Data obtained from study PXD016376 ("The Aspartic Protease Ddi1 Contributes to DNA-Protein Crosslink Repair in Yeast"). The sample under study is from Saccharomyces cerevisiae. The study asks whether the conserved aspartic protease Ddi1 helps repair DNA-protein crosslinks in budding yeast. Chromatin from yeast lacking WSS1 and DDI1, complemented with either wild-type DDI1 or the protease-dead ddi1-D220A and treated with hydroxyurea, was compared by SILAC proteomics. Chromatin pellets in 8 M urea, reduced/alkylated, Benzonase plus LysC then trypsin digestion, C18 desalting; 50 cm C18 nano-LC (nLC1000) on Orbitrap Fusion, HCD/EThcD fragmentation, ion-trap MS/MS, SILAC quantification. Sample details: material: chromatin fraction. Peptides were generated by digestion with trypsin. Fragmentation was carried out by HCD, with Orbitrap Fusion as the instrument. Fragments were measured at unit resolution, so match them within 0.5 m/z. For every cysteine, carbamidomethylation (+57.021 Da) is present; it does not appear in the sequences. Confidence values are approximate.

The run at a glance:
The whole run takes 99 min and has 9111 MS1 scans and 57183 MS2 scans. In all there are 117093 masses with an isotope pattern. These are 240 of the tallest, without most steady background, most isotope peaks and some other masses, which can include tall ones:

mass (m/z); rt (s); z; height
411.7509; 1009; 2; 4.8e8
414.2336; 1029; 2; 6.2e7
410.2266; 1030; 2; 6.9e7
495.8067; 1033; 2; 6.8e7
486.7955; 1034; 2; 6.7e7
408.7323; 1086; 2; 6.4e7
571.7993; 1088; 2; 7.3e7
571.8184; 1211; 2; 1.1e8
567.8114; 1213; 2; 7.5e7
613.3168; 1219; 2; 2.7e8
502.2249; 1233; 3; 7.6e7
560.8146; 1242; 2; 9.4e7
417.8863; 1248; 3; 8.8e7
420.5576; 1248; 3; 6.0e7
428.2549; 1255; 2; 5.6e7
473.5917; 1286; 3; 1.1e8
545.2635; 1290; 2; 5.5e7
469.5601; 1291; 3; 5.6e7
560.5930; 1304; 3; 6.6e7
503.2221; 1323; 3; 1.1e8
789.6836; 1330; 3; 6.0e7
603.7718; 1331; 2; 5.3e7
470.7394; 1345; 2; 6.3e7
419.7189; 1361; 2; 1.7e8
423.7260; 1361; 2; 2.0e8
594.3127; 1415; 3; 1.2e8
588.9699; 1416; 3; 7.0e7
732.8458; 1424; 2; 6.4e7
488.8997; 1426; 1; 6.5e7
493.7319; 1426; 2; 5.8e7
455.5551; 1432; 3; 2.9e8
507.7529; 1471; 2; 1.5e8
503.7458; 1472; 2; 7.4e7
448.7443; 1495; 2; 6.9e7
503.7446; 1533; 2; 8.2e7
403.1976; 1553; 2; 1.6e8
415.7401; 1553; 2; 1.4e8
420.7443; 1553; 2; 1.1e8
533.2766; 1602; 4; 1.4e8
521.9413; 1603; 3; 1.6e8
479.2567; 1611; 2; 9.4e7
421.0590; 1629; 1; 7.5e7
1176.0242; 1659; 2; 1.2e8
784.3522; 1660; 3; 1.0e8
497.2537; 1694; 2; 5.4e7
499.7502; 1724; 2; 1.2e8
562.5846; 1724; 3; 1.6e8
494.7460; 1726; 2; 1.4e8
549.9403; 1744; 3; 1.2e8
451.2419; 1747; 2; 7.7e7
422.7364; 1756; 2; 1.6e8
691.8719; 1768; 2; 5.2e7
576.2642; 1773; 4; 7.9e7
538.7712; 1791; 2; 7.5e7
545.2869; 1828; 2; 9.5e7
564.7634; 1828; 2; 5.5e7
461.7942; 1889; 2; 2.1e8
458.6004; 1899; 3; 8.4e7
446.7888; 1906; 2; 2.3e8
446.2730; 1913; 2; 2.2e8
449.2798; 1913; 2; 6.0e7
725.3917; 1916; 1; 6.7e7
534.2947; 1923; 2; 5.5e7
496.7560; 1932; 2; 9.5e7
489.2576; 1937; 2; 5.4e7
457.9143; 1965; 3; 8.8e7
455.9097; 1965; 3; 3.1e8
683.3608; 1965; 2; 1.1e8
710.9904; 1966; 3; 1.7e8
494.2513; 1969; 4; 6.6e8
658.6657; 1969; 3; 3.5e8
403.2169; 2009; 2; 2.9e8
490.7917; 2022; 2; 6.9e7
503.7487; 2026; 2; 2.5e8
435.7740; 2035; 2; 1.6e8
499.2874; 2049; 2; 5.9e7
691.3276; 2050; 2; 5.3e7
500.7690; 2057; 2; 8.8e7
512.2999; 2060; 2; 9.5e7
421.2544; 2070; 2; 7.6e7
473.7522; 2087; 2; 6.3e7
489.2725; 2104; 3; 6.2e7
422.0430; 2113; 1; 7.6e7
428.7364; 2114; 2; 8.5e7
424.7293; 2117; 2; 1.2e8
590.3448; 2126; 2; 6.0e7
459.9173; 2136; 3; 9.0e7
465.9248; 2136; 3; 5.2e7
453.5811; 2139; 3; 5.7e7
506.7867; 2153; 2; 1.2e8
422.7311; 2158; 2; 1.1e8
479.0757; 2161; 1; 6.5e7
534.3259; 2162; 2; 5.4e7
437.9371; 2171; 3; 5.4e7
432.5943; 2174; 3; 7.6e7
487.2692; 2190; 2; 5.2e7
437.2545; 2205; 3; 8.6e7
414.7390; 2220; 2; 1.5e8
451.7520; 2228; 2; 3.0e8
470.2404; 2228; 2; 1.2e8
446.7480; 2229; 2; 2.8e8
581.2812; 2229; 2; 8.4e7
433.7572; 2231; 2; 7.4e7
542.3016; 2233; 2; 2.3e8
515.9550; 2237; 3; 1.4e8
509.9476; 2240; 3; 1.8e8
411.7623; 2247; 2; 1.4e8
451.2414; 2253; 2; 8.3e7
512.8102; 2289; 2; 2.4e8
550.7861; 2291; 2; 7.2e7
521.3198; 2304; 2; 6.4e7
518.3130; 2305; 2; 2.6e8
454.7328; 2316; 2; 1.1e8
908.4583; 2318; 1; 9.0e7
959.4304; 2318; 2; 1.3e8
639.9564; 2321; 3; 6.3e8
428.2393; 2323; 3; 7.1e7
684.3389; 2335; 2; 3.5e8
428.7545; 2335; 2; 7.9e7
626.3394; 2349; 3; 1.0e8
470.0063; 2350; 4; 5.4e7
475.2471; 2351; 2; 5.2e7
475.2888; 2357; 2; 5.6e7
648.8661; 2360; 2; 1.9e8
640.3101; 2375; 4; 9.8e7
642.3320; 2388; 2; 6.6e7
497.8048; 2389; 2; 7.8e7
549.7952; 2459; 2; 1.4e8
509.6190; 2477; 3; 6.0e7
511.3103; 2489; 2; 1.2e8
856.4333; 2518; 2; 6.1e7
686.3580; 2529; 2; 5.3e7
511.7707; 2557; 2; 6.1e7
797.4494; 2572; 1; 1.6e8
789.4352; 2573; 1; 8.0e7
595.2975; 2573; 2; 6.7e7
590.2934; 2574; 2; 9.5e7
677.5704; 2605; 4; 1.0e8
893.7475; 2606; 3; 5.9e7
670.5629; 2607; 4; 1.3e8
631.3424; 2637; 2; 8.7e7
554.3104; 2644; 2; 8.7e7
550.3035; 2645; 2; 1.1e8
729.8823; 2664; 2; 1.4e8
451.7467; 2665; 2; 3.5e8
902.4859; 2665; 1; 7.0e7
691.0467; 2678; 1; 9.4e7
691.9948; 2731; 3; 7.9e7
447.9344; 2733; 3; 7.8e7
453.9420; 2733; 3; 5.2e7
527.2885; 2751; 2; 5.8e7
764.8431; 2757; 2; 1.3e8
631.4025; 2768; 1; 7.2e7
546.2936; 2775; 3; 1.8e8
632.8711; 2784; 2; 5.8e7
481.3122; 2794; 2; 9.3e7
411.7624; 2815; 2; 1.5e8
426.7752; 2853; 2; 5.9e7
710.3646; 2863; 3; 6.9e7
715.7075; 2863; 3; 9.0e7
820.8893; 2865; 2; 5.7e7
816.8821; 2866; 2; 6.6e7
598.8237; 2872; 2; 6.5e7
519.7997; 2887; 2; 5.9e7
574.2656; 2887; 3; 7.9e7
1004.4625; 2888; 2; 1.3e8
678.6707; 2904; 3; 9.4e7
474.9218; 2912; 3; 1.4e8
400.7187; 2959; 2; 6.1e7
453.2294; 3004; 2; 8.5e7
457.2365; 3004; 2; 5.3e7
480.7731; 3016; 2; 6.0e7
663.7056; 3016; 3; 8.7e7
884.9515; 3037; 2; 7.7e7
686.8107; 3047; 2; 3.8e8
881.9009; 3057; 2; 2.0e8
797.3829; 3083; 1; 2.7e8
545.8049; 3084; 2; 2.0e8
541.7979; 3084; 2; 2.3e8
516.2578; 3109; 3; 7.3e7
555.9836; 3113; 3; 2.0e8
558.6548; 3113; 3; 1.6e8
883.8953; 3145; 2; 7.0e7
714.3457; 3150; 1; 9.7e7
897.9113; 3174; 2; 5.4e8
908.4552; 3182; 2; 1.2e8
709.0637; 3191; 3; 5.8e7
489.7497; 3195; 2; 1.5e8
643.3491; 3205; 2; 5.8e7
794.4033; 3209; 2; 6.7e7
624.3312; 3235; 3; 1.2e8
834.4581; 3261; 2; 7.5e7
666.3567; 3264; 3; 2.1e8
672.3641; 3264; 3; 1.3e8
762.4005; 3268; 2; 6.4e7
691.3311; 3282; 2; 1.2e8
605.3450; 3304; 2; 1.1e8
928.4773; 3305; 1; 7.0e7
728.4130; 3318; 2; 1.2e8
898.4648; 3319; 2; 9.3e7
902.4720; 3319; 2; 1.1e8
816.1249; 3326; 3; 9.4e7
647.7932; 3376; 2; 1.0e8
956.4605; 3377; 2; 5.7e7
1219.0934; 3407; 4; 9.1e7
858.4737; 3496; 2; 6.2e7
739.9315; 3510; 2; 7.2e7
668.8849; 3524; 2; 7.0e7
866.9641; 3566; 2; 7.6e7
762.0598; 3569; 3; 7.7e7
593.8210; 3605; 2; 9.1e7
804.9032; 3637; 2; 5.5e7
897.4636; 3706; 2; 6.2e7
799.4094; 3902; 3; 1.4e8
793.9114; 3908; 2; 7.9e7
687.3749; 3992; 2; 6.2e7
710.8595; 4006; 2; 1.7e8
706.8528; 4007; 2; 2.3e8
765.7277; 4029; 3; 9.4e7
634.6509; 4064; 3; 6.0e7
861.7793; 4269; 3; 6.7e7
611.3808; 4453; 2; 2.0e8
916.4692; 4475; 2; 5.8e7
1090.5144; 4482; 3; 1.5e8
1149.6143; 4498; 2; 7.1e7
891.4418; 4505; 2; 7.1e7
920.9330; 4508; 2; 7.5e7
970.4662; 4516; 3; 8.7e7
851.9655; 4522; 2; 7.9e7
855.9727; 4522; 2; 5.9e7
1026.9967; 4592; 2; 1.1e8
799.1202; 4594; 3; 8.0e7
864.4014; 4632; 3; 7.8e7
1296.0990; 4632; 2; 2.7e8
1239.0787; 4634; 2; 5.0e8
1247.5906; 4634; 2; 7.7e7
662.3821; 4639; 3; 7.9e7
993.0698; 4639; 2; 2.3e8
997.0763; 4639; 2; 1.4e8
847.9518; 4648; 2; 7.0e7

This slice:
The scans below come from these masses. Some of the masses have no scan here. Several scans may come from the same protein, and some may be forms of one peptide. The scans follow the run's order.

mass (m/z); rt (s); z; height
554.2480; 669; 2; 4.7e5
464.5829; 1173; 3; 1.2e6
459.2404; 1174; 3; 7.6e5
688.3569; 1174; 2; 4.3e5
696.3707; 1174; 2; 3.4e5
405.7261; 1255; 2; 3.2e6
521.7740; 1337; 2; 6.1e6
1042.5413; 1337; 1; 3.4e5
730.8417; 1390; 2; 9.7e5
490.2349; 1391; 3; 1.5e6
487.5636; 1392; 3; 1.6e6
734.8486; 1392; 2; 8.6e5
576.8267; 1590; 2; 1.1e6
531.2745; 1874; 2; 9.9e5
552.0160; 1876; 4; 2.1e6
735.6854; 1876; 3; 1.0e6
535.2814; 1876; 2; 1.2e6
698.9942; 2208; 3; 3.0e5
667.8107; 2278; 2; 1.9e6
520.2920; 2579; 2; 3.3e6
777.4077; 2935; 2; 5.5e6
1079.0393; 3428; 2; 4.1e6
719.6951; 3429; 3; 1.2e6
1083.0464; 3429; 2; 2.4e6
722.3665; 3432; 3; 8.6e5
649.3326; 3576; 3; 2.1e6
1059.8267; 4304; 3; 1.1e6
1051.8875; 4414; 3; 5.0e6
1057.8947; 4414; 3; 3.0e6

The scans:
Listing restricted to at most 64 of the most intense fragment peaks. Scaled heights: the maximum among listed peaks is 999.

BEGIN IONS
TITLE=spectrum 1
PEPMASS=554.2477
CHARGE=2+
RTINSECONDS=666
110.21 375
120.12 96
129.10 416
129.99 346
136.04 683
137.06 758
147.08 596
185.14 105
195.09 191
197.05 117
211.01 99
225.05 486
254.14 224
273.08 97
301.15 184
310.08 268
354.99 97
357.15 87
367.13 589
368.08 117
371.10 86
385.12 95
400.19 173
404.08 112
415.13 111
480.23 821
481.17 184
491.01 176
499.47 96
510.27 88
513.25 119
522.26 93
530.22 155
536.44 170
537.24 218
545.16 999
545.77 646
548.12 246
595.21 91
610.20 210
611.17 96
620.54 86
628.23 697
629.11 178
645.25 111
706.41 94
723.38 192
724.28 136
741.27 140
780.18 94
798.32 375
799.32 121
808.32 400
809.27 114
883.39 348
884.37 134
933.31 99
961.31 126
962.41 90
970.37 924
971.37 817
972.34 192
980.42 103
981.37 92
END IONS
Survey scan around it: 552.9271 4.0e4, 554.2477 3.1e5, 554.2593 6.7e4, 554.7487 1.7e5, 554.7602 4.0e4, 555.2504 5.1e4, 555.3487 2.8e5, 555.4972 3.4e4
Peak assignments:
| m/z | ion |
|---|---|
| 147.08 | y1 |
| 310.08 | y2 |
| 367.13 | y3 |
| 480.23 | y4 |
| 595.21 | y5 |
| 723.38 | y6 |
| 883.39 | y7 |
| 970.37 | y8 |
| 225.05 | b2 |
| 385.12 | b3 |
| 513.25 | b4 |
| 628.23 | b5 |
| 741.27 | b6 |
| 798.32 | b7 |
| 961.31 | b8 |
| 129.10 | y1-H2O |
| 610.20 | b5-H2O |
| 780.18 | b7-H2O |
| 197.05 | a2 |
| 357.15 | a3 |
| 933.31 | a8 |
| 545.16 | parent-H2O++ |
| 136.04 | Imm-Y |
| 368.08 | y3 M+1 |
| 481.17 | y4 M+1 |
| 629.11 | b5 M+1 |
| 799.32 | b7 M+1 |
| 884.37 | y7 M+1 |
| 962.41 | b8 M+1 |
Candidate peptides:
1. HSCQDIGYK, confident, 99%

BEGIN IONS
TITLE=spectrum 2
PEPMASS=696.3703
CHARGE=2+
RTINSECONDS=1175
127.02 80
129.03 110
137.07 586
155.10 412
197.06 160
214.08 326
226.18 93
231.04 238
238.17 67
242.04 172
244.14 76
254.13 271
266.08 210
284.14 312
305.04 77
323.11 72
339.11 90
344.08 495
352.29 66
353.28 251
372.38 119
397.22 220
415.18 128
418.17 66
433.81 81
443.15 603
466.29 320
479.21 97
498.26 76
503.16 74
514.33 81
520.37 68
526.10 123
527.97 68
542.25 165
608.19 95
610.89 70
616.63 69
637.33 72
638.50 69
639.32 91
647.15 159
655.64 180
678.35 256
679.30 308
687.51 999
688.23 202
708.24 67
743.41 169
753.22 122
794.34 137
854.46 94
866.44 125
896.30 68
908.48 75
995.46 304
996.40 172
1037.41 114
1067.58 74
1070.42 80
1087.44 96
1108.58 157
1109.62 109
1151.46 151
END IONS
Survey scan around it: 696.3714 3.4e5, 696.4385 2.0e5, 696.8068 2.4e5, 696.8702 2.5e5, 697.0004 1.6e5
Peak assignments:
| m/z | ion |
|---|---|
| 155.10 | y1 |
| 284.14 | y2 |
| 397.22 | y3 |
| 854.46 | y7 |
| 323.11 | b3 |
| 866.44 | b8 |
| 433.81 | b8++ |
| 995.46 | b9 |
| 498.26 | b9++ |
| 1108.58 | b10 |
| 137.07 | y1-H2O |
| 266.08 | y2-H2O |
| 305.04 | b3-H2O |
| 520.37 | b5-H2O |
| 639.32 | y5 or b6 |
| 753.22 | b7 or y6 |
| 687.51 | parent-H2O++ |
| 996.40 | b9 M+1 |
| 1109.62 | b10 M+1 |
Candidate peptides:
1. K(+8)GESQTNIEIEK(+8), confident, 99%

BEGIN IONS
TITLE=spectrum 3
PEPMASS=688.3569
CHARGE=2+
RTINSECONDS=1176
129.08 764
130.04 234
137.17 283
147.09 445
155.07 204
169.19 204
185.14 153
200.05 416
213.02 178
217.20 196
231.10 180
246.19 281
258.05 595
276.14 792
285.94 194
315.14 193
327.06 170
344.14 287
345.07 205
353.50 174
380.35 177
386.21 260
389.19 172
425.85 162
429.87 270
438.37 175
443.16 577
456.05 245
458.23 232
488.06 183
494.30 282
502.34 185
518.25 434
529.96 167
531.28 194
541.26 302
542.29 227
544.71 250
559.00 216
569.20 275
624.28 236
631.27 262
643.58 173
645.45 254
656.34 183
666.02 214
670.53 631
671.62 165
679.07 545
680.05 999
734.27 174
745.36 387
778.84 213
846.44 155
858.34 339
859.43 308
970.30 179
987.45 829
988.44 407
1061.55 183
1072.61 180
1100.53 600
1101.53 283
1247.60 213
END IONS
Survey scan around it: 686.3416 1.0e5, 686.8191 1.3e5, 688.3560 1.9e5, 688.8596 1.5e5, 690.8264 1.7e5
Peak assignments:
| m/z | ion |
|---|---|
| 147.09 | y1 |
| 276.14 | y2 |
| 389.19 | y3 |
| 518.25 | y4 |
| 745.36 | y6 |
| 846.44 | y7 |
| 1061.55 | y9 |
| 531.28 | y9++ |
| 1247.60 | y11 |
| 624.28 | y11++ |
| 315.14 | b3 |
| 858.34 | b8 |
| 429.87 | b8++ |
| 987.45 | b9 |
| 494.30 | b9++ |
| 1100.53 | b10 |
| 129.08 | y1-H2O |
| 631.27 | b6 or y5 |
| 679.07 | parent-H2O++ |
| 988.44 | b9 M+1 |
| 1101.53 | b10 M+1 |
Candidate peptides:
1. KGESQTNIEIEK, confident, 99%

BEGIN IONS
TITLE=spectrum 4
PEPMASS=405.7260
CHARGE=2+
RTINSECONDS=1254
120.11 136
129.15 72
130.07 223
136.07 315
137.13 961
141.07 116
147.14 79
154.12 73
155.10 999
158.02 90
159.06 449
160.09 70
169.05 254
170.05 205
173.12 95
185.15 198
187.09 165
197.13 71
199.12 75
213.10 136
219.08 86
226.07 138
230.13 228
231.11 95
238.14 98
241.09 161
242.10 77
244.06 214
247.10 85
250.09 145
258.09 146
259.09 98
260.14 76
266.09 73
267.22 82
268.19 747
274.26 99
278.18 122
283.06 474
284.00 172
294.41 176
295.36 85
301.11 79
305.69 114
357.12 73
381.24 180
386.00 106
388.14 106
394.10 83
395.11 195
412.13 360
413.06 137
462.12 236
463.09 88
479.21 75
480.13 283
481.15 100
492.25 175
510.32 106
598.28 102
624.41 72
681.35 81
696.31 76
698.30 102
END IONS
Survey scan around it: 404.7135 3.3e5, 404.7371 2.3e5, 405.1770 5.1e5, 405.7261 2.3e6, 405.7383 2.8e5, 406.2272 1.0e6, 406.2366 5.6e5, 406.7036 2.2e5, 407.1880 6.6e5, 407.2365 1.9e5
Peak assignments:
| m/z | ion |
|---|---|
| 155.10 | y1 |
| 268.19 | y2 |
| 381.24 | y3 |
| 510.32 | y4 |
| 624.41 | y5 |
| 681.35 | y6 |
| 187.09 | b2 |
| 301.11 | b3 |
| 137.13 | y1-H2O |
| 250.09 | y2-H2O |
| 169.05 | b2-H2O |
| 283.06 | b3-H2O |
| 412.13 | b4-H2O |
| 159.06 | a2 |
| 413.06 | b4-H2O M+1 |
Candidate peptides:
1. EGNEILK(+8), confident, 99%

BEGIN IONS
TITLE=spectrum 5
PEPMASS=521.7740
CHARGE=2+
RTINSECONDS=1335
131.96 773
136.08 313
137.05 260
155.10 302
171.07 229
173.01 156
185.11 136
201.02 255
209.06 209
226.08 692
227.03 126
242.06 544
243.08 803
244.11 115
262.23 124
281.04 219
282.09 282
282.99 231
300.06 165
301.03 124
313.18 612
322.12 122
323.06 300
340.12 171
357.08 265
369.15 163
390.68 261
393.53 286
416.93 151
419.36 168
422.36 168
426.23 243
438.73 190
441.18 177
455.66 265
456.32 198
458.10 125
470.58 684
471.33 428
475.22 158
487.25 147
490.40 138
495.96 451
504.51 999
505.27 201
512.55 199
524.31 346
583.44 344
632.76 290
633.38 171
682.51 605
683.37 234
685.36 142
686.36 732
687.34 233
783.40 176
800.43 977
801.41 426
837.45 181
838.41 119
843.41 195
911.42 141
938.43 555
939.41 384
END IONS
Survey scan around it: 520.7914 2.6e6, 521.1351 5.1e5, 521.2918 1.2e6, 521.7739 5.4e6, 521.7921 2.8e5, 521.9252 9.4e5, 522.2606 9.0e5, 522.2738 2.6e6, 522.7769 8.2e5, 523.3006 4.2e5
Peak assignments:
| m/z | ion |
|---|---|
| 155.10 | y1 |
| 242.06 | y2 |
| 313.18 | y3 |
| 426.23 | y4 |
| 262.23 | y5++ |
| 686.36 | y6 |
| 800.43 | y7 |
| 243.08 | b2 |
| 357.08 | b3 |
| 911.42 | y8-NH3 |
| 226.08 | b2-NH3 |
| 340.12 | b3-NH3 |
| 783.40 | b7-H2O or y7-NH3 |
| 136.08 | Imm-Y |
| 687.34 | y6 M+1 |
Candidate peptides:
1. NQNYPLASK(+8), confident, 99%

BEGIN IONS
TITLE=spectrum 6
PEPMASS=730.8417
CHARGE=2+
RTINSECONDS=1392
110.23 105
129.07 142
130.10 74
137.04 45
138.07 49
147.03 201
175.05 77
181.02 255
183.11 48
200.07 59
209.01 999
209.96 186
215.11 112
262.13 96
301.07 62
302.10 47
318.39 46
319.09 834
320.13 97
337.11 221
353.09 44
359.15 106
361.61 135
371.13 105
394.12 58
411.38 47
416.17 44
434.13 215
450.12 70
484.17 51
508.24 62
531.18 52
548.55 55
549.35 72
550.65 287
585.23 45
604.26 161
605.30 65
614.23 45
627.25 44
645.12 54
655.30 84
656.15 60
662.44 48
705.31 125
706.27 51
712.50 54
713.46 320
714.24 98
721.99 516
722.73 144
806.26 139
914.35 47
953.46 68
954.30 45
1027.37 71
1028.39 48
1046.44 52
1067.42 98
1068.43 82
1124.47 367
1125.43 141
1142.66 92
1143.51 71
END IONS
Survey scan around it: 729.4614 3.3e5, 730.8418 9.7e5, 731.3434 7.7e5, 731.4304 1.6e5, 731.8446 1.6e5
Peak assignments:
| m/z | ion |
|---|---|
| 147.03 | y1 |
| 262.13 | y2 |
| 319.09 | y3 |
| 434.13 | y4 |
| 604.26 | y6 |
| 705.31 | y7 |
| 353.09 | y7++ |
| 806.26 | y8 |
| 953.46 | y9 |
| 1067.42 | y10 |
| 1124.47 | y11 |
| 662.44 | y13++ |
| 209.01 | b2 |
| 337.11 | b3 |
| 394.12 | b4 |
| 508.24 | b5 |
| 655.30 | b6 |
| 914.35 | b9 |
| 1027.37 | b10 |
| 129.07 | y1-H2O |
| 301.07 | y3-H2O |
| 416.17 | y4-H2O |
| 181.02 | a2 |
| 627.25 | a6 |
| 721.99 | parent-H2O++ |
| 722.73 | parent-NH3++ |
| 605.30 | y6 M+1 |
| 706.27 | y7 M+1 |
| 954.30 | y9 M+1 |
| 1028.39 | b10 M+1 |
| 1068.43 | y10 M+1 |
Candidate peptides:
1. HAQGNFTTGIDGDK, confident, 99%

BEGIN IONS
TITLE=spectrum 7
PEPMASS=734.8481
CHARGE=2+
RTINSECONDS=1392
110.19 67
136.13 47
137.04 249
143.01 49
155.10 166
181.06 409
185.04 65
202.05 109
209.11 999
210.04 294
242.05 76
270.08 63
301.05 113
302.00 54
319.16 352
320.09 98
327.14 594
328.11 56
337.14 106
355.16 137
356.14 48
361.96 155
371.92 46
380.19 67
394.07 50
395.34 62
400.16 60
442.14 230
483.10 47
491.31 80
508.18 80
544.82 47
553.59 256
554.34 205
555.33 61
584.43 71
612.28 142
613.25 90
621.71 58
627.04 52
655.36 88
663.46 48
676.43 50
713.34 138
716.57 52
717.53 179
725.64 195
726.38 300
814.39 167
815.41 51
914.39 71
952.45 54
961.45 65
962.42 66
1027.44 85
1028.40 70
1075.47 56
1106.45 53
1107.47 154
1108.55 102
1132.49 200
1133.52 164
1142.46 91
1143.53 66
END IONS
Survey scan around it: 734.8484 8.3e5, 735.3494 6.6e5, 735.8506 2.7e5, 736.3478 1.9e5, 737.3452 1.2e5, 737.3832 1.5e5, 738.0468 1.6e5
Compared with scan 6, the neutral mass is about 8.01 Da heavier. Recurring here: that scan's b2, b3, b4, b5, b6, b9 and b10. Moved by the same mass: scan 6's y1 to 155.10, y2 to 270.08, y3 to 327.14, y4 to 442.14, y6 to 612.28.
Peak assignments:
| m/z | ion |
|---|---|
| 155.10 | y1 |
| 270.08 | y2 |
| 327.14 | y3 |
| 442.14 | y4 |
| 612.28 | y6 |
| 713.34 | y7 |
| 814.39 | y8 |
| 961.45 | y9 |
| 1075.47 | y10 |
| 1132.49 | y11 |
| 209.11 | b2 |
| 337.14 | b3 |
| 394.07 | b4 |
| 508.18 | b5 |
| 655.36 | b6 |
| 914.39 | b9 |
| 1027.44 | b10 |
| 1142.46 | b11 |
| 137.04 | y1-H2O |
| 319.16 | b3-H2O |
| 491.31 | b5-NH3 |
| 181.06 | a2 |
| 725.64 | parent-H2O++ |
| 815.41 | y8 M+1 |
| 1028.40 | b10 M+1 |
| 1133.52 | y11 M+1 |
| 1143.53 | b11 M+1 |
Candidate peptides:
1. HAQGNFTTGIDGDK(+8), confident, 99%

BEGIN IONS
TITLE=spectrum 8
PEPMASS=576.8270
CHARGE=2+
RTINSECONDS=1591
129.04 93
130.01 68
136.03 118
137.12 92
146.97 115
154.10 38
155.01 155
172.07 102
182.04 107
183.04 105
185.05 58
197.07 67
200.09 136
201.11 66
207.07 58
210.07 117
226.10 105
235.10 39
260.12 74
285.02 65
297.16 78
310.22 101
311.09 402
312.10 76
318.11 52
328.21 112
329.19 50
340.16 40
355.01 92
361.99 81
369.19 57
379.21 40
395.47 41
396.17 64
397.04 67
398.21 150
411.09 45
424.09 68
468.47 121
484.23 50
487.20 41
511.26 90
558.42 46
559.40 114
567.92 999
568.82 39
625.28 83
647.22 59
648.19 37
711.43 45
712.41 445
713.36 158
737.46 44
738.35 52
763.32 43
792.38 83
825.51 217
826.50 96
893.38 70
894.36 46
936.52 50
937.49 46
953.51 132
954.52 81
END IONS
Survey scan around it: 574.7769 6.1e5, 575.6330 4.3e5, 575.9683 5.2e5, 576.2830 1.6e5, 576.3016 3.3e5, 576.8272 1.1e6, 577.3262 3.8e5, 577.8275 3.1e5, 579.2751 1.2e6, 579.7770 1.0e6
Peak assignments:
| m/z | ion |
|---|---|
| 155.01 | y1 |
| 226.10 | y2 |
| 297.16 | y3 |
| 398.21 | y4 |
| 511.26 | y5 |
| 712.41 | y7 |
| 825.51 | y8 |
| 953.51 | y9 |
| 200.09 | b2 |
| 328.21 | b3 |
| 936.52 | y9-NH3 |
| 182.04 | b2-H2O |
| 310.22 | b3-H2O |
| 311.09 | b3-NH3 |
| 424.09 | b4-NH3 |
| 737.46 | b7-H2O |
| 738.35 | b7-NH3 |
| 172.07 | a2 |
| 625.28 | y6 or b6-NH3 |
| 567.92 | parent-H2O++ |
| 713.36 | y7 M+1 |
| 826.50 | y8 M+1 |
| 954.52 | y9 M+1 |
Candidate peptides:
1. QAQISNITAAK(+8), confident, 99%

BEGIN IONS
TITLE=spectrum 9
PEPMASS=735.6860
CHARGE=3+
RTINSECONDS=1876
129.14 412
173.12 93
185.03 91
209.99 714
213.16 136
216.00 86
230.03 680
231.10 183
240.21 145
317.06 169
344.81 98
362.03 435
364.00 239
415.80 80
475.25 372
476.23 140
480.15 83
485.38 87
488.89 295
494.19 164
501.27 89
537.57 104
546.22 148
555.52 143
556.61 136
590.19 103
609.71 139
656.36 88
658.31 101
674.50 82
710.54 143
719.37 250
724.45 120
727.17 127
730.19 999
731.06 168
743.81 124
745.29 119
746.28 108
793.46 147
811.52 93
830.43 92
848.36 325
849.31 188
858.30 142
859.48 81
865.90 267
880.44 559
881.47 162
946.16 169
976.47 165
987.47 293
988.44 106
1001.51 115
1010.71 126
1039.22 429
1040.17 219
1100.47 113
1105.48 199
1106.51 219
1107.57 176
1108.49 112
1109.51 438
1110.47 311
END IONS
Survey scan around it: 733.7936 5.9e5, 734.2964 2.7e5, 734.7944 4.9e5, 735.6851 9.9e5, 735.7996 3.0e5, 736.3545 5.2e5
Relative to scan 3, this peptide measures about 829.34 Da heavier. Recurring here: that scan's b9, b9++ and b10. Shifted by that mass, divided by the ion's charge: that scan's y1 to 976.47 (y7 here), y2 to 1105.48 (y8 here), y9++ to 946.16 (y15++ here), y11++ to 1039.22 (y17++ here).
Peak assignments:
| m/z | ion |
|---|---|
| 475.25 | y3 |
| 590.19 | y4 |
| 719.37 | y5 |
| 848.36 | y6 |
| 976.47 | y7 |
| 488.89 | y7++ |
| 1105.48 | y8 |
| 609.71 | y9++ |
| 674.50 | y10++ |
| 946.16 | y15++ |
| 1010.71 | y16++ |
| 1039.22 | y17++ |
| 745.29 | b7 |
| 987.47 | b9 |
| 494.19 | b9++ |
| 1100.47 | b10 |
| 743.81 | b13++ |
| 865.90 | b15++ |
| 485.38 | b9-H2O++ |
| 476.23 | y3 M+1 |
| 849.31 | y6 M+1 |
| 988.44 | b9 M+1 |
Candidate peptides:
1. KGESQTNIEIEKEEDWNR, confident, 99%

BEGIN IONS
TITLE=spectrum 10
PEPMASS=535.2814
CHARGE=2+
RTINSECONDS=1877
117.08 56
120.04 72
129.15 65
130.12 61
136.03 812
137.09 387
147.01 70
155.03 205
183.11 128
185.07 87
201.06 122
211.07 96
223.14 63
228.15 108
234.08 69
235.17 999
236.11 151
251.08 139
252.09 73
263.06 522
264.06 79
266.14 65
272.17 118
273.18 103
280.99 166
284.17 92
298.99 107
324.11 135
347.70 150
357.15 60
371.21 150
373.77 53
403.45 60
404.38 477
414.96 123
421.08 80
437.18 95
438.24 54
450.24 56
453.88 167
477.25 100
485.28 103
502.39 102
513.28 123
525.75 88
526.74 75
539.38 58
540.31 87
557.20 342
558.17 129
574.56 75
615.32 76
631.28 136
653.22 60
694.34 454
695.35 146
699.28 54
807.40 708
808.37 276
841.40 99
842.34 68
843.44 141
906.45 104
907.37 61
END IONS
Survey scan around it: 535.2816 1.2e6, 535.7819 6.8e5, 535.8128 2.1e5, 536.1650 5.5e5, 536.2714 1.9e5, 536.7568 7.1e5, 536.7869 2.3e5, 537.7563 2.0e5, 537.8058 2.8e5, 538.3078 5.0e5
Peak assignments:
| m/z | ion |
|---|---|
| 155.03 | y1 |
| 284.17 | y2 |
| 371.21 | y3 |
| 557.20 | y4 |
| 694.34 | y5 |
| 347.70 | y5++ |
| 807.40 | y6 |
| 404.38 | y6++ |
| 906.45 | y7 |
| 453.88 | y7++ |
| 263.06 | b2 |
| 513.28 | b4 |
| 699.28 | b5 |
| 266.14 | y2-H2O |
| 539.38 | y4-H2O |
| 235.17 | a2 |
| 485.28 | a4 |
| 558.17 | y4 M+1 |
| 695.35 | y5 M+1 |
| 808.37 | y6 M+1 |
| 907.37 | y7 M+1 |
Candidate peptides:
1. YVIHWSEK(+8), confident, 99%

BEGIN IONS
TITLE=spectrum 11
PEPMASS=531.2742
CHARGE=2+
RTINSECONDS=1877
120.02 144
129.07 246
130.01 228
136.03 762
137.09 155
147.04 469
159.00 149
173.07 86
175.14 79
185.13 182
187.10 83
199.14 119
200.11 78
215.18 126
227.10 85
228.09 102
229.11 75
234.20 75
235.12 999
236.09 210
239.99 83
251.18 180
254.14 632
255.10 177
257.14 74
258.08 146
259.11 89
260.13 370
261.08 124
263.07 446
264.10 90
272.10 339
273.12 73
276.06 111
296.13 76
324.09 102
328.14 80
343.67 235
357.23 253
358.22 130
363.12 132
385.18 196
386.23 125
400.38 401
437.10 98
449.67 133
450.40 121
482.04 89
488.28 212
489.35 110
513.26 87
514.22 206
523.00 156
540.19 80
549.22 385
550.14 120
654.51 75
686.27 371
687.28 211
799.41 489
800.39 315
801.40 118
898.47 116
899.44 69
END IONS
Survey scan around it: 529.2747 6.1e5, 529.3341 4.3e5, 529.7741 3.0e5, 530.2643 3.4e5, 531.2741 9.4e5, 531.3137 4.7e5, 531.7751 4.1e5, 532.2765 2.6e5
Against scan 10, this peptide measures about 8.01 Da lighter. Shared peaks include that scan's b2 and b4. Moved by the same mass: that scan's y1 to 147.04, y2 to 276.06, y3 to 363.12, y4 to 549.22, y5 to 686.27.
Peak assignments:
| m/z | ion |
|---|---|
| 147.04 | y1 |
| 276.06 | y2 |
| 363.12 | y3 |
| 549.22 | y4 |
| 686.27 | y5 |
| 343.67 | y5++ |
| 799.41 | y6 |
| 400.38 | y6++ |
| 898.47 | y7 |
| 449.67 | y7++ |
| 263.07 | b2 |
| 513.26 | b4 |
| 257.14 | b4++ |
| 129.07 | y1-H2O |
| 258.08 | y2-H2O |
| 235.12 | a2 |
| 159.00 | Imm-W |
| 550.14 | y4 M+1 |
| 687.28 | y5 M+1 |
| 800.39 | y6 M+1 |
| 899.44 | y7 M+1 |
Candidate peptides:
1. YVIHWSEK, confident, 99%

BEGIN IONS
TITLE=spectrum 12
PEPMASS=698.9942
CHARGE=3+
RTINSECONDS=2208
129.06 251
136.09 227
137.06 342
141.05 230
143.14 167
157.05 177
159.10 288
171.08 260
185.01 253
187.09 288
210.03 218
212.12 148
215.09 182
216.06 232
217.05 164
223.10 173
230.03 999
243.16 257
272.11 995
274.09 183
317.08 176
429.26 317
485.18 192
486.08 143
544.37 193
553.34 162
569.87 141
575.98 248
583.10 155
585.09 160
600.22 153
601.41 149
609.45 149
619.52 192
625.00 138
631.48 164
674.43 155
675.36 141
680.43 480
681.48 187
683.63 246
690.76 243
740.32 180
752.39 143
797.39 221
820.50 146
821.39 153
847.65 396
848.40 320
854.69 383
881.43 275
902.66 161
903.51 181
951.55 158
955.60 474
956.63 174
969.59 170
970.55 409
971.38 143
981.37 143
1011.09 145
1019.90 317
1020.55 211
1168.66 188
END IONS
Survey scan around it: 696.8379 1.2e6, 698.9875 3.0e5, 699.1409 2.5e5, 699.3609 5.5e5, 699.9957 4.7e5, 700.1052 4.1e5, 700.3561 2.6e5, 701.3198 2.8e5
Peak assignments:
| m/z | ion |
|---|---|
| 185.01 | y1 |
| 485.18 | y3 |
| 600.22 | y4 |
| 847.65 | y13++ |
| 1019.90 | y16++ |
| 680.43 | y16+++ |
| 187.09 | b2 |
| 274.09 | b3 |
| 619.52 | b11++ |
| 683.63 | y10++ or b12++ |
| 159.10 | Imm-W |
Candidate peptides:
1. GESQTNIEIEK(+8)EEDWNR(+10), confident, 99%

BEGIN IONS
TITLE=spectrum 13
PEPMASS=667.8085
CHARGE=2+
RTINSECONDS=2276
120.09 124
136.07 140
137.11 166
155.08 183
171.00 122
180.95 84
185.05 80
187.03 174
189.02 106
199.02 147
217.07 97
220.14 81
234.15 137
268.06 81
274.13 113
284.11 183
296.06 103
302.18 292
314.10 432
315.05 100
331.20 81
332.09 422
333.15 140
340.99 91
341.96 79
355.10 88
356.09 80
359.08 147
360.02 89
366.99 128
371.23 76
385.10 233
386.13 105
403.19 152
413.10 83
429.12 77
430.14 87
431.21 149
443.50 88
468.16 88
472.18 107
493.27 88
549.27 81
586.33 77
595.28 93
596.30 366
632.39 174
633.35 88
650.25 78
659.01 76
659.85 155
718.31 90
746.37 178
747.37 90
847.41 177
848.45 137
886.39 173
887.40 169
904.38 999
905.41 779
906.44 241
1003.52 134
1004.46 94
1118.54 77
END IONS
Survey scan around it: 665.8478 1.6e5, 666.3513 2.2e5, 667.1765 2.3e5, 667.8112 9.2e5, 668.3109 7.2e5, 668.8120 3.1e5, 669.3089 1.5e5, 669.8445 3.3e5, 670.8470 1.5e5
Peak assignments:
| m/z | ion |
|---|---|
| 155.08 | y1 |
| 302.18 | y2 |
| 472.18 | y4 |
| 632.39 | y5 |
| 746.37 | y6 |
| 847.41 | y7 |
| 904.38 | y8 |
| 1003.52 | y9 |
| 1118.54 | y10 |
| 217.07 | b2 |
| 332.09 | b3 |
| 431.21 | b4 |
| 137.11 | y1-H2O |
| 284.11 | y2-H2O |
| 886.39 | y8-H2O |
| 199.02 | b2-H2O |
| 314.10 | b3-H2O |
| 413.10 | b4-H2O |
| 189.02 | a2 |
| 403.19 | a4 |
| 659.01 | parent-H2O++ |
| 120.09 | Imm-F |
| 633.35 | y5 M+1 |
| 747.37 | y6 M+1 |
| 1004.46 | y9 M+1 |
Candidate peptides:
1. ESDVGTNCGLFK(+8), confident, 99%

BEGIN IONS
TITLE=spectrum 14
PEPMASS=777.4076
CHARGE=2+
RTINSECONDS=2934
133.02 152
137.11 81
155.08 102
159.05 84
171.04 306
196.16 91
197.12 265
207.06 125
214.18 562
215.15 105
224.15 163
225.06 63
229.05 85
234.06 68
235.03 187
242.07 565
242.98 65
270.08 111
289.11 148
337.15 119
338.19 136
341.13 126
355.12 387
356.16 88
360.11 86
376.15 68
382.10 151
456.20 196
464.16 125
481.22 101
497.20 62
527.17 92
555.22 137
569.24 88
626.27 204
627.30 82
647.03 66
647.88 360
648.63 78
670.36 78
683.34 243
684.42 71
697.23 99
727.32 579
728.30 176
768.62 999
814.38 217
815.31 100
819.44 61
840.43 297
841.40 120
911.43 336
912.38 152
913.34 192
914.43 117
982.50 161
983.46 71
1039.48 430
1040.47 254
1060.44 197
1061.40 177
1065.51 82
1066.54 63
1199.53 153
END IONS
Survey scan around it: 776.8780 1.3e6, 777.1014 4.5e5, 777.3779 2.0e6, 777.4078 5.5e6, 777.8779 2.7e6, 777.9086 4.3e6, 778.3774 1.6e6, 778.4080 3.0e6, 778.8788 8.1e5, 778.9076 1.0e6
Peak assignments:
| m/z | ion |
|---|---|
| 155.08 | y1 |
| 270.08 | y2 |
| 341.13 | y3 |
| 456.20 | y4 |
| 569.24 | y5 |
| 670.36 | y6 |
| 727.32 | y7 |
| 840.43 | y8 |
| 911.43 | y9 |
| 982.50 | y10 |
| 1039.48 | y11 |
| 1199.53 | y12 |
| 242.07 | b2 |
| 355.12 | b3 |
| 137.11 | y1-H2O |
| 647.88 | y13-H2O++ |
| 224.15 | b2-H2O |
| 337.15 | b3-H2O |
| 338.19 | b3-NH3 |
| 497.20 | b4-H2O |
| 555.22 | b5-NH3 |
| 626.27 | b6-NH3 |
| 697.23 | b7-NH3 |
| 214.18 | a2 |
| 768.62 | parent-H2O++ |
| 356.16 | b3 M+1 |
| 627.30 | b6-NH3 M+1 |
| 728.30 | y7 M+1 |
| 841.40 | y8 M+1 |
| 912.38 | y9 M+1 |
| 983.46 | y10 M+1 |
| 1040.47 | y11 M+1 |
Candidate peptides:
1. QLLCGAAIGTIDADK(+8), confident, 99%

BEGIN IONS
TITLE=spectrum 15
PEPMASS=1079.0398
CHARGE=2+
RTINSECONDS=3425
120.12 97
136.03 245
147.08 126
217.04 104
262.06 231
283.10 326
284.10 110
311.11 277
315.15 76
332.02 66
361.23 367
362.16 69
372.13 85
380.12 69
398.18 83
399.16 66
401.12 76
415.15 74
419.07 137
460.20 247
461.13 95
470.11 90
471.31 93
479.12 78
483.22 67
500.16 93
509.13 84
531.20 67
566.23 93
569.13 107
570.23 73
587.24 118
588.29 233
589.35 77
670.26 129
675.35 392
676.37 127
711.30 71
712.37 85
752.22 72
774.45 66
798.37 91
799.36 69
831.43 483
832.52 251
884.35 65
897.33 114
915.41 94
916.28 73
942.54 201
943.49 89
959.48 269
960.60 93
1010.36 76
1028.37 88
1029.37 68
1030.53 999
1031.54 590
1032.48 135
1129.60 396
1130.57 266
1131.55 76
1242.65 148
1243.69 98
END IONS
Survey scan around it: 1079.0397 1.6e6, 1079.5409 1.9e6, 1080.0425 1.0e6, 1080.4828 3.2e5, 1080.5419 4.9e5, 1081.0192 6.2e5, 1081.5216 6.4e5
Peak assignments:
| m/z | ion |
|---|---|
| 147.08 | y1 |
| 262.06 | y2 |
| 361.23 | y3 |
| 460.20 | y4 |
| 531.20 | y5 |
| 588.29 | y6 |
| 675.35 | y7 |
| 774.45 | y8 |
| 831.43 | y9 |
| 959.48 | y10 |
| 1030.53 | y11 |
| 1129.60 | y12 |
| 1242.65 | y13 |
| 311.11 | b2 |
| 398.18 | b3 |
| 915.41 | b8 |
| 1028.37 | b9 |
| 942.54 | y10-NH3 |
| 471.31 | y10-H2O++ |
| 380.12 | b3-H2O |
| 509.13 | b4-H2O |
| 711.30 | b6-H2O |
| 798.37 | b7-H2O |
| 897.33 | b8-H2O |
| 1010.36 | b9-H2O |
| 283.10 | a2 |
| 120.12 | Imm-F |
| 362.16 | y3 M+1 |
| 461.13 | y4 M+1 |
| 589.35 | y6 M+1 |
| 676.37 | y7 M+1 |
| 832.52 | y9 M+1 |
| 943.49 | y10-NH3 M+1 |
| 960.60 | y10 M+1 |
| 1029.37 | b9 M+1 |
| 1031.54 | y11 M+1 |
| 1130.57 | y12 M+1 |
| 1243.69 | y13 M+1 |
Candidate peptides:
1. YFSESDSVLVAQGVSGAVVDK, confident, 99%

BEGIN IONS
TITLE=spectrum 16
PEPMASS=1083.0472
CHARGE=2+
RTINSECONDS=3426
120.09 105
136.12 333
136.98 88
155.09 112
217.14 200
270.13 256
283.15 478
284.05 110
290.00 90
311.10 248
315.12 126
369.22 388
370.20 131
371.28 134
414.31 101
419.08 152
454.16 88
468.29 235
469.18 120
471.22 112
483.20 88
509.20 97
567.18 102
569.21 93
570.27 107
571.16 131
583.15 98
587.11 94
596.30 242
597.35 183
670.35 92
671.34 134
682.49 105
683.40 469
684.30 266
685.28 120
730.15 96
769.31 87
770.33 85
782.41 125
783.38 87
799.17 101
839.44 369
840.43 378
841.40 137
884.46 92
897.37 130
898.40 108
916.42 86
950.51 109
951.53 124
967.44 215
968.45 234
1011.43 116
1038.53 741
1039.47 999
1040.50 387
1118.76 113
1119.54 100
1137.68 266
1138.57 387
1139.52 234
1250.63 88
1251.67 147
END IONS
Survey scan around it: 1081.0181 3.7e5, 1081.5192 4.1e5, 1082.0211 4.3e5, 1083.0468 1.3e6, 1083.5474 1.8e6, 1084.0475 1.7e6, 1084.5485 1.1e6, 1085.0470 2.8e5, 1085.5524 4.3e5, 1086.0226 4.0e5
Relative to scan 15, the neutral mass is about 8.01 Da heavier. Shared peaks include that scan's b2. Shifted by that mass: that scan's y1 to 155.09, y2 to 270.13, y3 to 369.22, y4 to 468.29, y6 to 596.30.
Peak assignments:
| m/z | ion |
|---|---|
| 155.09 | y1 |
| 270.13 | y2 |
| 369.22 | y3 |
| 468.29 | y4 |
| 596.30 | y6 |
| 683.40 | y7 |
| 782.41 | y8 |
| 839.44 | y9 |
| 967.44 | y10 |
| 1038.53 | y11 |
| 1137.68 | y12 |
| 1250.63 | y13 |
| 884.46 | y18++ |
| 311.10 | b2 |
| 950.51 | y10-NH3 |
| 509.20 | b4-H2O |
| 897.37 | b8-H2O |
| 283.15 | a2 |
| 120.09 | Imm-F |
| 684.30 | y7 M+1 |
Candidate peptides:
1. YFSESDSVLVAQGVSGAVVDK(+8), confident, 99%

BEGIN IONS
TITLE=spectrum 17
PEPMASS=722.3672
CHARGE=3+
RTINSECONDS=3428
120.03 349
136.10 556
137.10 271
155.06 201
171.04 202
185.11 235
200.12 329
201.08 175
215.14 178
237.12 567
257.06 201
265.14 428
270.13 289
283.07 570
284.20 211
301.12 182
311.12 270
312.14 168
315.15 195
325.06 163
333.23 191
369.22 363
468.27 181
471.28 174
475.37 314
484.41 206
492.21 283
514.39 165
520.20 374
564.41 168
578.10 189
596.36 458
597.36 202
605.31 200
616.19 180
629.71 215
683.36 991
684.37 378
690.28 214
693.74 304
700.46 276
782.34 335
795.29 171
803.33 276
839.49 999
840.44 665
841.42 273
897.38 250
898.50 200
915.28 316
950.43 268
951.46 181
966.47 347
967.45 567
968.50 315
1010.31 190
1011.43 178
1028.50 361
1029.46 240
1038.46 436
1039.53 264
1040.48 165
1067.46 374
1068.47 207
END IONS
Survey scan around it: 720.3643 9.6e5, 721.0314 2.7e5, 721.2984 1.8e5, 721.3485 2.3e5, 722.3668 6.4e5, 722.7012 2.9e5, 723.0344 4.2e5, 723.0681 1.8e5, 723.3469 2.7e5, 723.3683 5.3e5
Same neutral mass as scan 16, in a different charge state and at about the same time. Shared peaks include scan 16's y3, y4, y6, y7, y8, y9, y10 and y11.
Peak assignments:
| m/z | ion |
|---|---|
| 155.06 | y1 |
| 270.13 | y2 |
| 369.22 | y3 |
| 185.11 | y3++ |
| 468.27 | y4 |
| 596.36 | y6 |
| 683.36 | y7 |
| 782.34 | y8 |
| 839.49 | y9 |
| 967.45 | y10 |
| 484.41 | y10++ |
| 1038.46 | y11 |
| 520.20 | y11++ |
| 311.12 | b2 |
| 915.28 | b8 |
| 1028.50 | b9 |
| 564.41 | b10++ |
| 897.38 | b8-H2O |
| 283.07 | a2 |
| 120.03 | Imm-F |
| 136.10 | Imm-Y |
| 597.36 | y6 M+1 |
| 684.37 | y7 M+1 |
| 840.44 | y9 M+1 |
| 968.50 | y10 M+1 |
| 1029.46 | b9 M+1 |
| 1039.53 | y11 M+1 |
Candidate peptides:
1. YFSESDSVLVAQGVSGAVVDK(+8), confident, 99%

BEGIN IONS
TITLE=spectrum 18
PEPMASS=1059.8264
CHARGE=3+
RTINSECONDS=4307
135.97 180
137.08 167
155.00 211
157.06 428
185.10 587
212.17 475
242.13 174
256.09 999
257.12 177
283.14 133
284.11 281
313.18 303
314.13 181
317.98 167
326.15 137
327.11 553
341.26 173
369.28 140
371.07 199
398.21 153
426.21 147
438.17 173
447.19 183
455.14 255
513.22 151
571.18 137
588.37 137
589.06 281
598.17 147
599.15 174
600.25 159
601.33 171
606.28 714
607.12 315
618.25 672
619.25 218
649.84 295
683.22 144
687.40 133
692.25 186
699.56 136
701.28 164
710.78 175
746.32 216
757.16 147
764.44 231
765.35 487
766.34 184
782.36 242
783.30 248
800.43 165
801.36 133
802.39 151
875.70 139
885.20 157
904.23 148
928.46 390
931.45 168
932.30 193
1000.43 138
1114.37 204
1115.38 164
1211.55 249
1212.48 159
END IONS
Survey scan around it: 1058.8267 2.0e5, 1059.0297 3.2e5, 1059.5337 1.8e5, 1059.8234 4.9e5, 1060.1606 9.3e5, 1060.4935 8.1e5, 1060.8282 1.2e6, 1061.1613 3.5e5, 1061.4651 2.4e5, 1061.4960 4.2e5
Peak assignments:
| m/z | ion |
|---|---|
| 155.00 | y1 |
| 212.17 | y2 |
| 327.11 | y3 |
| 455.14 | y4 |
| 618.25 | y5 |
| 765.35 | y6 |
| 928.46 | y7 |
| 1114.37 | y9 |
| 1211.55 | y10 |
| 606.28 | y10++ |
| 649.84 | y11++ |
| 185.10 | b2 |
| 256.09 | b3 |
| 369.28 | b4 |
| 426.21 | b5 |
| 513.22 | b6 |
| 701.28 | b8 |
| 800.43 | b9 |
| 931.45 | b10 |
| 710.78 | b15++ |
| 746.32 | b16++ |
| 438.17 | y4-NH3 |
| 782.36 | b9-H2O |
| 157.06 | a2 |
| 398.21 | a5 |
| 135.97 | Imm-Y |
| 619.25 | y5 M+1 |
| 766.34 | y6 M+1 |
| 1115.38 | y9 M+1 |
| 1212.48 | y10 M+1 |
Candidate peptides:
1. ALALGSSTVMMGGMLAGTTESPGEYFYQDGK(+8), confident, 99%

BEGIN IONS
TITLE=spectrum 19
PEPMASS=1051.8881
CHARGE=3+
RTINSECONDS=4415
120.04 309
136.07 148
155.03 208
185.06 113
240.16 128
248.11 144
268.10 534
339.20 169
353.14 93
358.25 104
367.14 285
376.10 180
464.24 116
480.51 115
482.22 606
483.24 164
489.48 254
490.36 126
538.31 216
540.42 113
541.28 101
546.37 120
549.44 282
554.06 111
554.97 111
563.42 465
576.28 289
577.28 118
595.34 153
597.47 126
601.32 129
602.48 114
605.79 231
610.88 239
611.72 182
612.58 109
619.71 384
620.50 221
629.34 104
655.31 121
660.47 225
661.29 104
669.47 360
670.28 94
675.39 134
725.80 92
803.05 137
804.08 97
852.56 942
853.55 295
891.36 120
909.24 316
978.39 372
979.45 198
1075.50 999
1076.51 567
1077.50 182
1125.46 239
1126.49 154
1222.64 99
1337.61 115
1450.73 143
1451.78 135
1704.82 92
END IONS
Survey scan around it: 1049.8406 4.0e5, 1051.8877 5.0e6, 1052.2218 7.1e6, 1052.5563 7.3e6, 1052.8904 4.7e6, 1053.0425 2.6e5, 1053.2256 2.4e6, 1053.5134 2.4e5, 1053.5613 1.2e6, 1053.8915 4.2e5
Peak assignments:
| m/z | ion |
|---|---|
| 248.11 | y2 |
| 376.10 | y3 |
| 576.28 | y5 |
| 675.39 | y6 |
| 891.36 | y8 |
| 1075.50 | y10 |
| 538.31 | y10++ |
| 1222.64 | y11 |
| 852.56 | y16++ |
| 1125.46 | b10 |
| 563.42 | b10++ |
| 619.71 | b11++ |
| 1450.73 | b13 |
| 725.80 | b13++ |
| 803.05 | b15++ |
| 358.25 | y3-H2O |
| 240.16 | b2-H2O |
| 669.47 | b12++ or y12++ |
| 909.24 | b17++ or y17++ |
| 978.39 | b9 or y9 |
| 1337.61 | y12 or b12 |
| 120.04 | Imm-F |
| 136.07 | Imm-Y |
| 577.28 | y5 M+1 |
| 1076.51 | y10 M+1 |
| 1126.49 | b10 M+1 |
| 1451.78 | b13 M+1 |
Candidate peptides:
1. TRGGLTYNDFLVLPGLVDFPSSEVSLQTK, confident, 99%

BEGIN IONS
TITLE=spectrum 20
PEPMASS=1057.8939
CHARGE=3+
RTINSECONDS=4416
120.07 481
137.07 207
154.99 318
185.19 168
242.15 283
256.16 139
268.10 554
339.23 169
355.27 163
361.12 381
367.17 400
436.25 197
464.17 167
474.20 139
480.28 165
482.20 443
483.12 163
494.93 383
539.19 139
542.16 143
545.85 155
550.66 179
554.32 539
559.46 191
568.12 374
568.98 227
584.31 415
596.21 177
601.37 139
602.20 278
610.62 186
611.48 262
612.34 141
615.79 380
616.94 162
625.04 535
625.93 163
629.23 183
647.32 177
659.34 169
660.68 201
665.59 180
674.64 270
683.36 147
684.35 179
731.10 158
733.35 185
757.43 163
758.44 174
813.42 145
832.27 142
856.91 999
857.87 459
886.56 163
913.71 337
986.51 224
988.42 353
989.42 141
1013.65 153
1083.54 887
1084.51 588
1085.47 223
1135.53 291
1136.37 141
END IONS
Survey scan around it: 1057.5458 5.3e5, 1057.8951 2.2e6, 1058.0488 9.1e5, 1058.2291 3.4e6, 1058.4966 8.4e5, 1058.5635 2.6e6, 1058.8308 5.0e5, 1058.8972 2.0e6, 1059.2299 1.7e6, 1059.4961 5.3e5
Peak assignments:
| m/z | ion |
|---|---|
| 154.99 | y1 |
| 256.16 | y2 |
| 584.31 | y5 |
| 683.36 | y6 |
| 986.51 | y9 |
| 1083.54 | y10 |
| 856.91 | y16++ |
| 268.10 | b2 |
| 596.21 | b6 |
| 988.42 | b9 |
| 494.93 | b9++ |
| 1135.53 | b10 |
| 568.12 | b10++ |
| 625.04 | b11++ |
| 731.10 | b13++ |
| 137.07 | y1-H2O |
| 367.17 | y3-NH3 |
| 480.28 | y4-NH3 |
| 120.07 | Imm-F |
| 989.42 | b9 M+1 |
| 1084.51 | y10 M+1 |
| 1136.37 | b10 M+1 |
Candidate peptides:
1. TR(+10)GGLTYNDFLVLPGLVDFPSSEVSLQTK(+8), confident, 99%

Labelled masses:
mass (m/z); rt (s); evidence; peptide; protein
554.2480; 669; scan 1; HSCQDIGYK; IMD3
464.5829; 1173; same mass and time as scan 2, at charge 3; K(+8)GESQTNIEIEK(+8); CCT3
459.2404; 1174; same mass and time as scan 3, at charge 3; KGESQTNIEIEK; CCT3
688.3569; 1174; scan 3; KGESQTNIEIEK; CCT3
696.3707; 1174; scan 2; K(+8)GESQTNIEIEK(+8); CCT3
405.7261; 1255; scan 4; EGNEILK(+8); IMD3 (or a close relative)
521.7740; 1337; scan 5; NQNYPLASK(+8); IMD3 (or a close relative)
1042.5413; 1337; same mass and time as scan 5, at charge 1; NQNYPLASK(+8); IMD3 (or a close relative)
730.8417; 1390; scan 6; HAQGNFTTGIDGDK; CCT3
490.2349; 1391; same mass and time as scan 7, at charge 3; HAQGNFTTGIDGDK(+8); CCT3
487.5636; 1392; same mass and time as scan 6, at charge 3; HAQGNFTTGIDGDK; CCT3
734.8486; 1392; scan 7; HAQGNFTTGIDGDK(+8); CCT3
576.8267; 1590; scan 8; QAQISNITAAK(+8); CCT3
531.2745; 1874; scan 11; YVIHWSEK; CCT3
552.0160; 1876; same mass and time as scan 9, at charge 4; KGESQTNIEIEKEEDWNR; CCT3
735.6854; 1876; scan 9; KGESQTNIEIEKEEDWNR; CCT3
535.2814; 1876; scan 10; YVIHWSEK(+8); CCT3
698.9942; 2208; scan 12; GESQTNIEIEK(+8)EEDWNR(+10); CCT3
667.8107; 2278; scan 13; ESDVGTNCGLFK(+8); CCT3
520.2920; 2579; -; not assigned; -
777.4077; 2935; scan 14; QLLCGAAIGTIDADK(+8); IMD3
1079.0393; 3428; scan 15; YFSESDSVLVAQGVSGAVVDK; IMD3 (or a close relative)
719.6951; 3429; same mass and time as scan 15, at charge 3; YFSESDSVLVAQGVSGAVVDK; IMD3 (or a close relative)
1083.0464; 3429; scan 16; YFSESDSVLVAQGVSGAVVDK(+8); IMD3 (or a close relative)
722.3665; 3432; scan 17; YFSESDSVLVAQGVSGAVVDK(+8); IMD3 (or a close relative)
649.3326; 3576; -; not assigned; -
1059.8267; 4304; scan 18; ALALGSSTVMMGGMLAGTTESPGEYFYQDGK(+8); IMD3 (or a close relative)
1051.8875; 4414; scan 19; TRGGLTYNDFLVLPGLVDFPSSEVSLQTK; IMD3
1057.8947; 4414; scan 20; TR(+10)GGLTYNDFLVLPGLVDFPSSEVSLQTK(+8); IMD3

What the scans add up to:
- Scans 1, 4, 5, 14, 15, 16, 17, 18, 19 and 20: 7 peptides of Inosine-5'-monophosphate dehydrogenase 3 (IMD3, P50095). These scans cover residues 33-61, 199-205, 233-241, 247-261, 380-410, 438-458 and 474-482 of its 523 residues. 4 of the peptides could also come from a close relative.
- Scans 2, 3, 6, 7, 8, 9, 10, 11, 12 and 13: 7 peptides of T-complex protein 1 subunit gamma (CCT3, P39077). These scans cover residues 19-29, 163-170, 254-271, 345-356 and 475-488 of its 534 residues.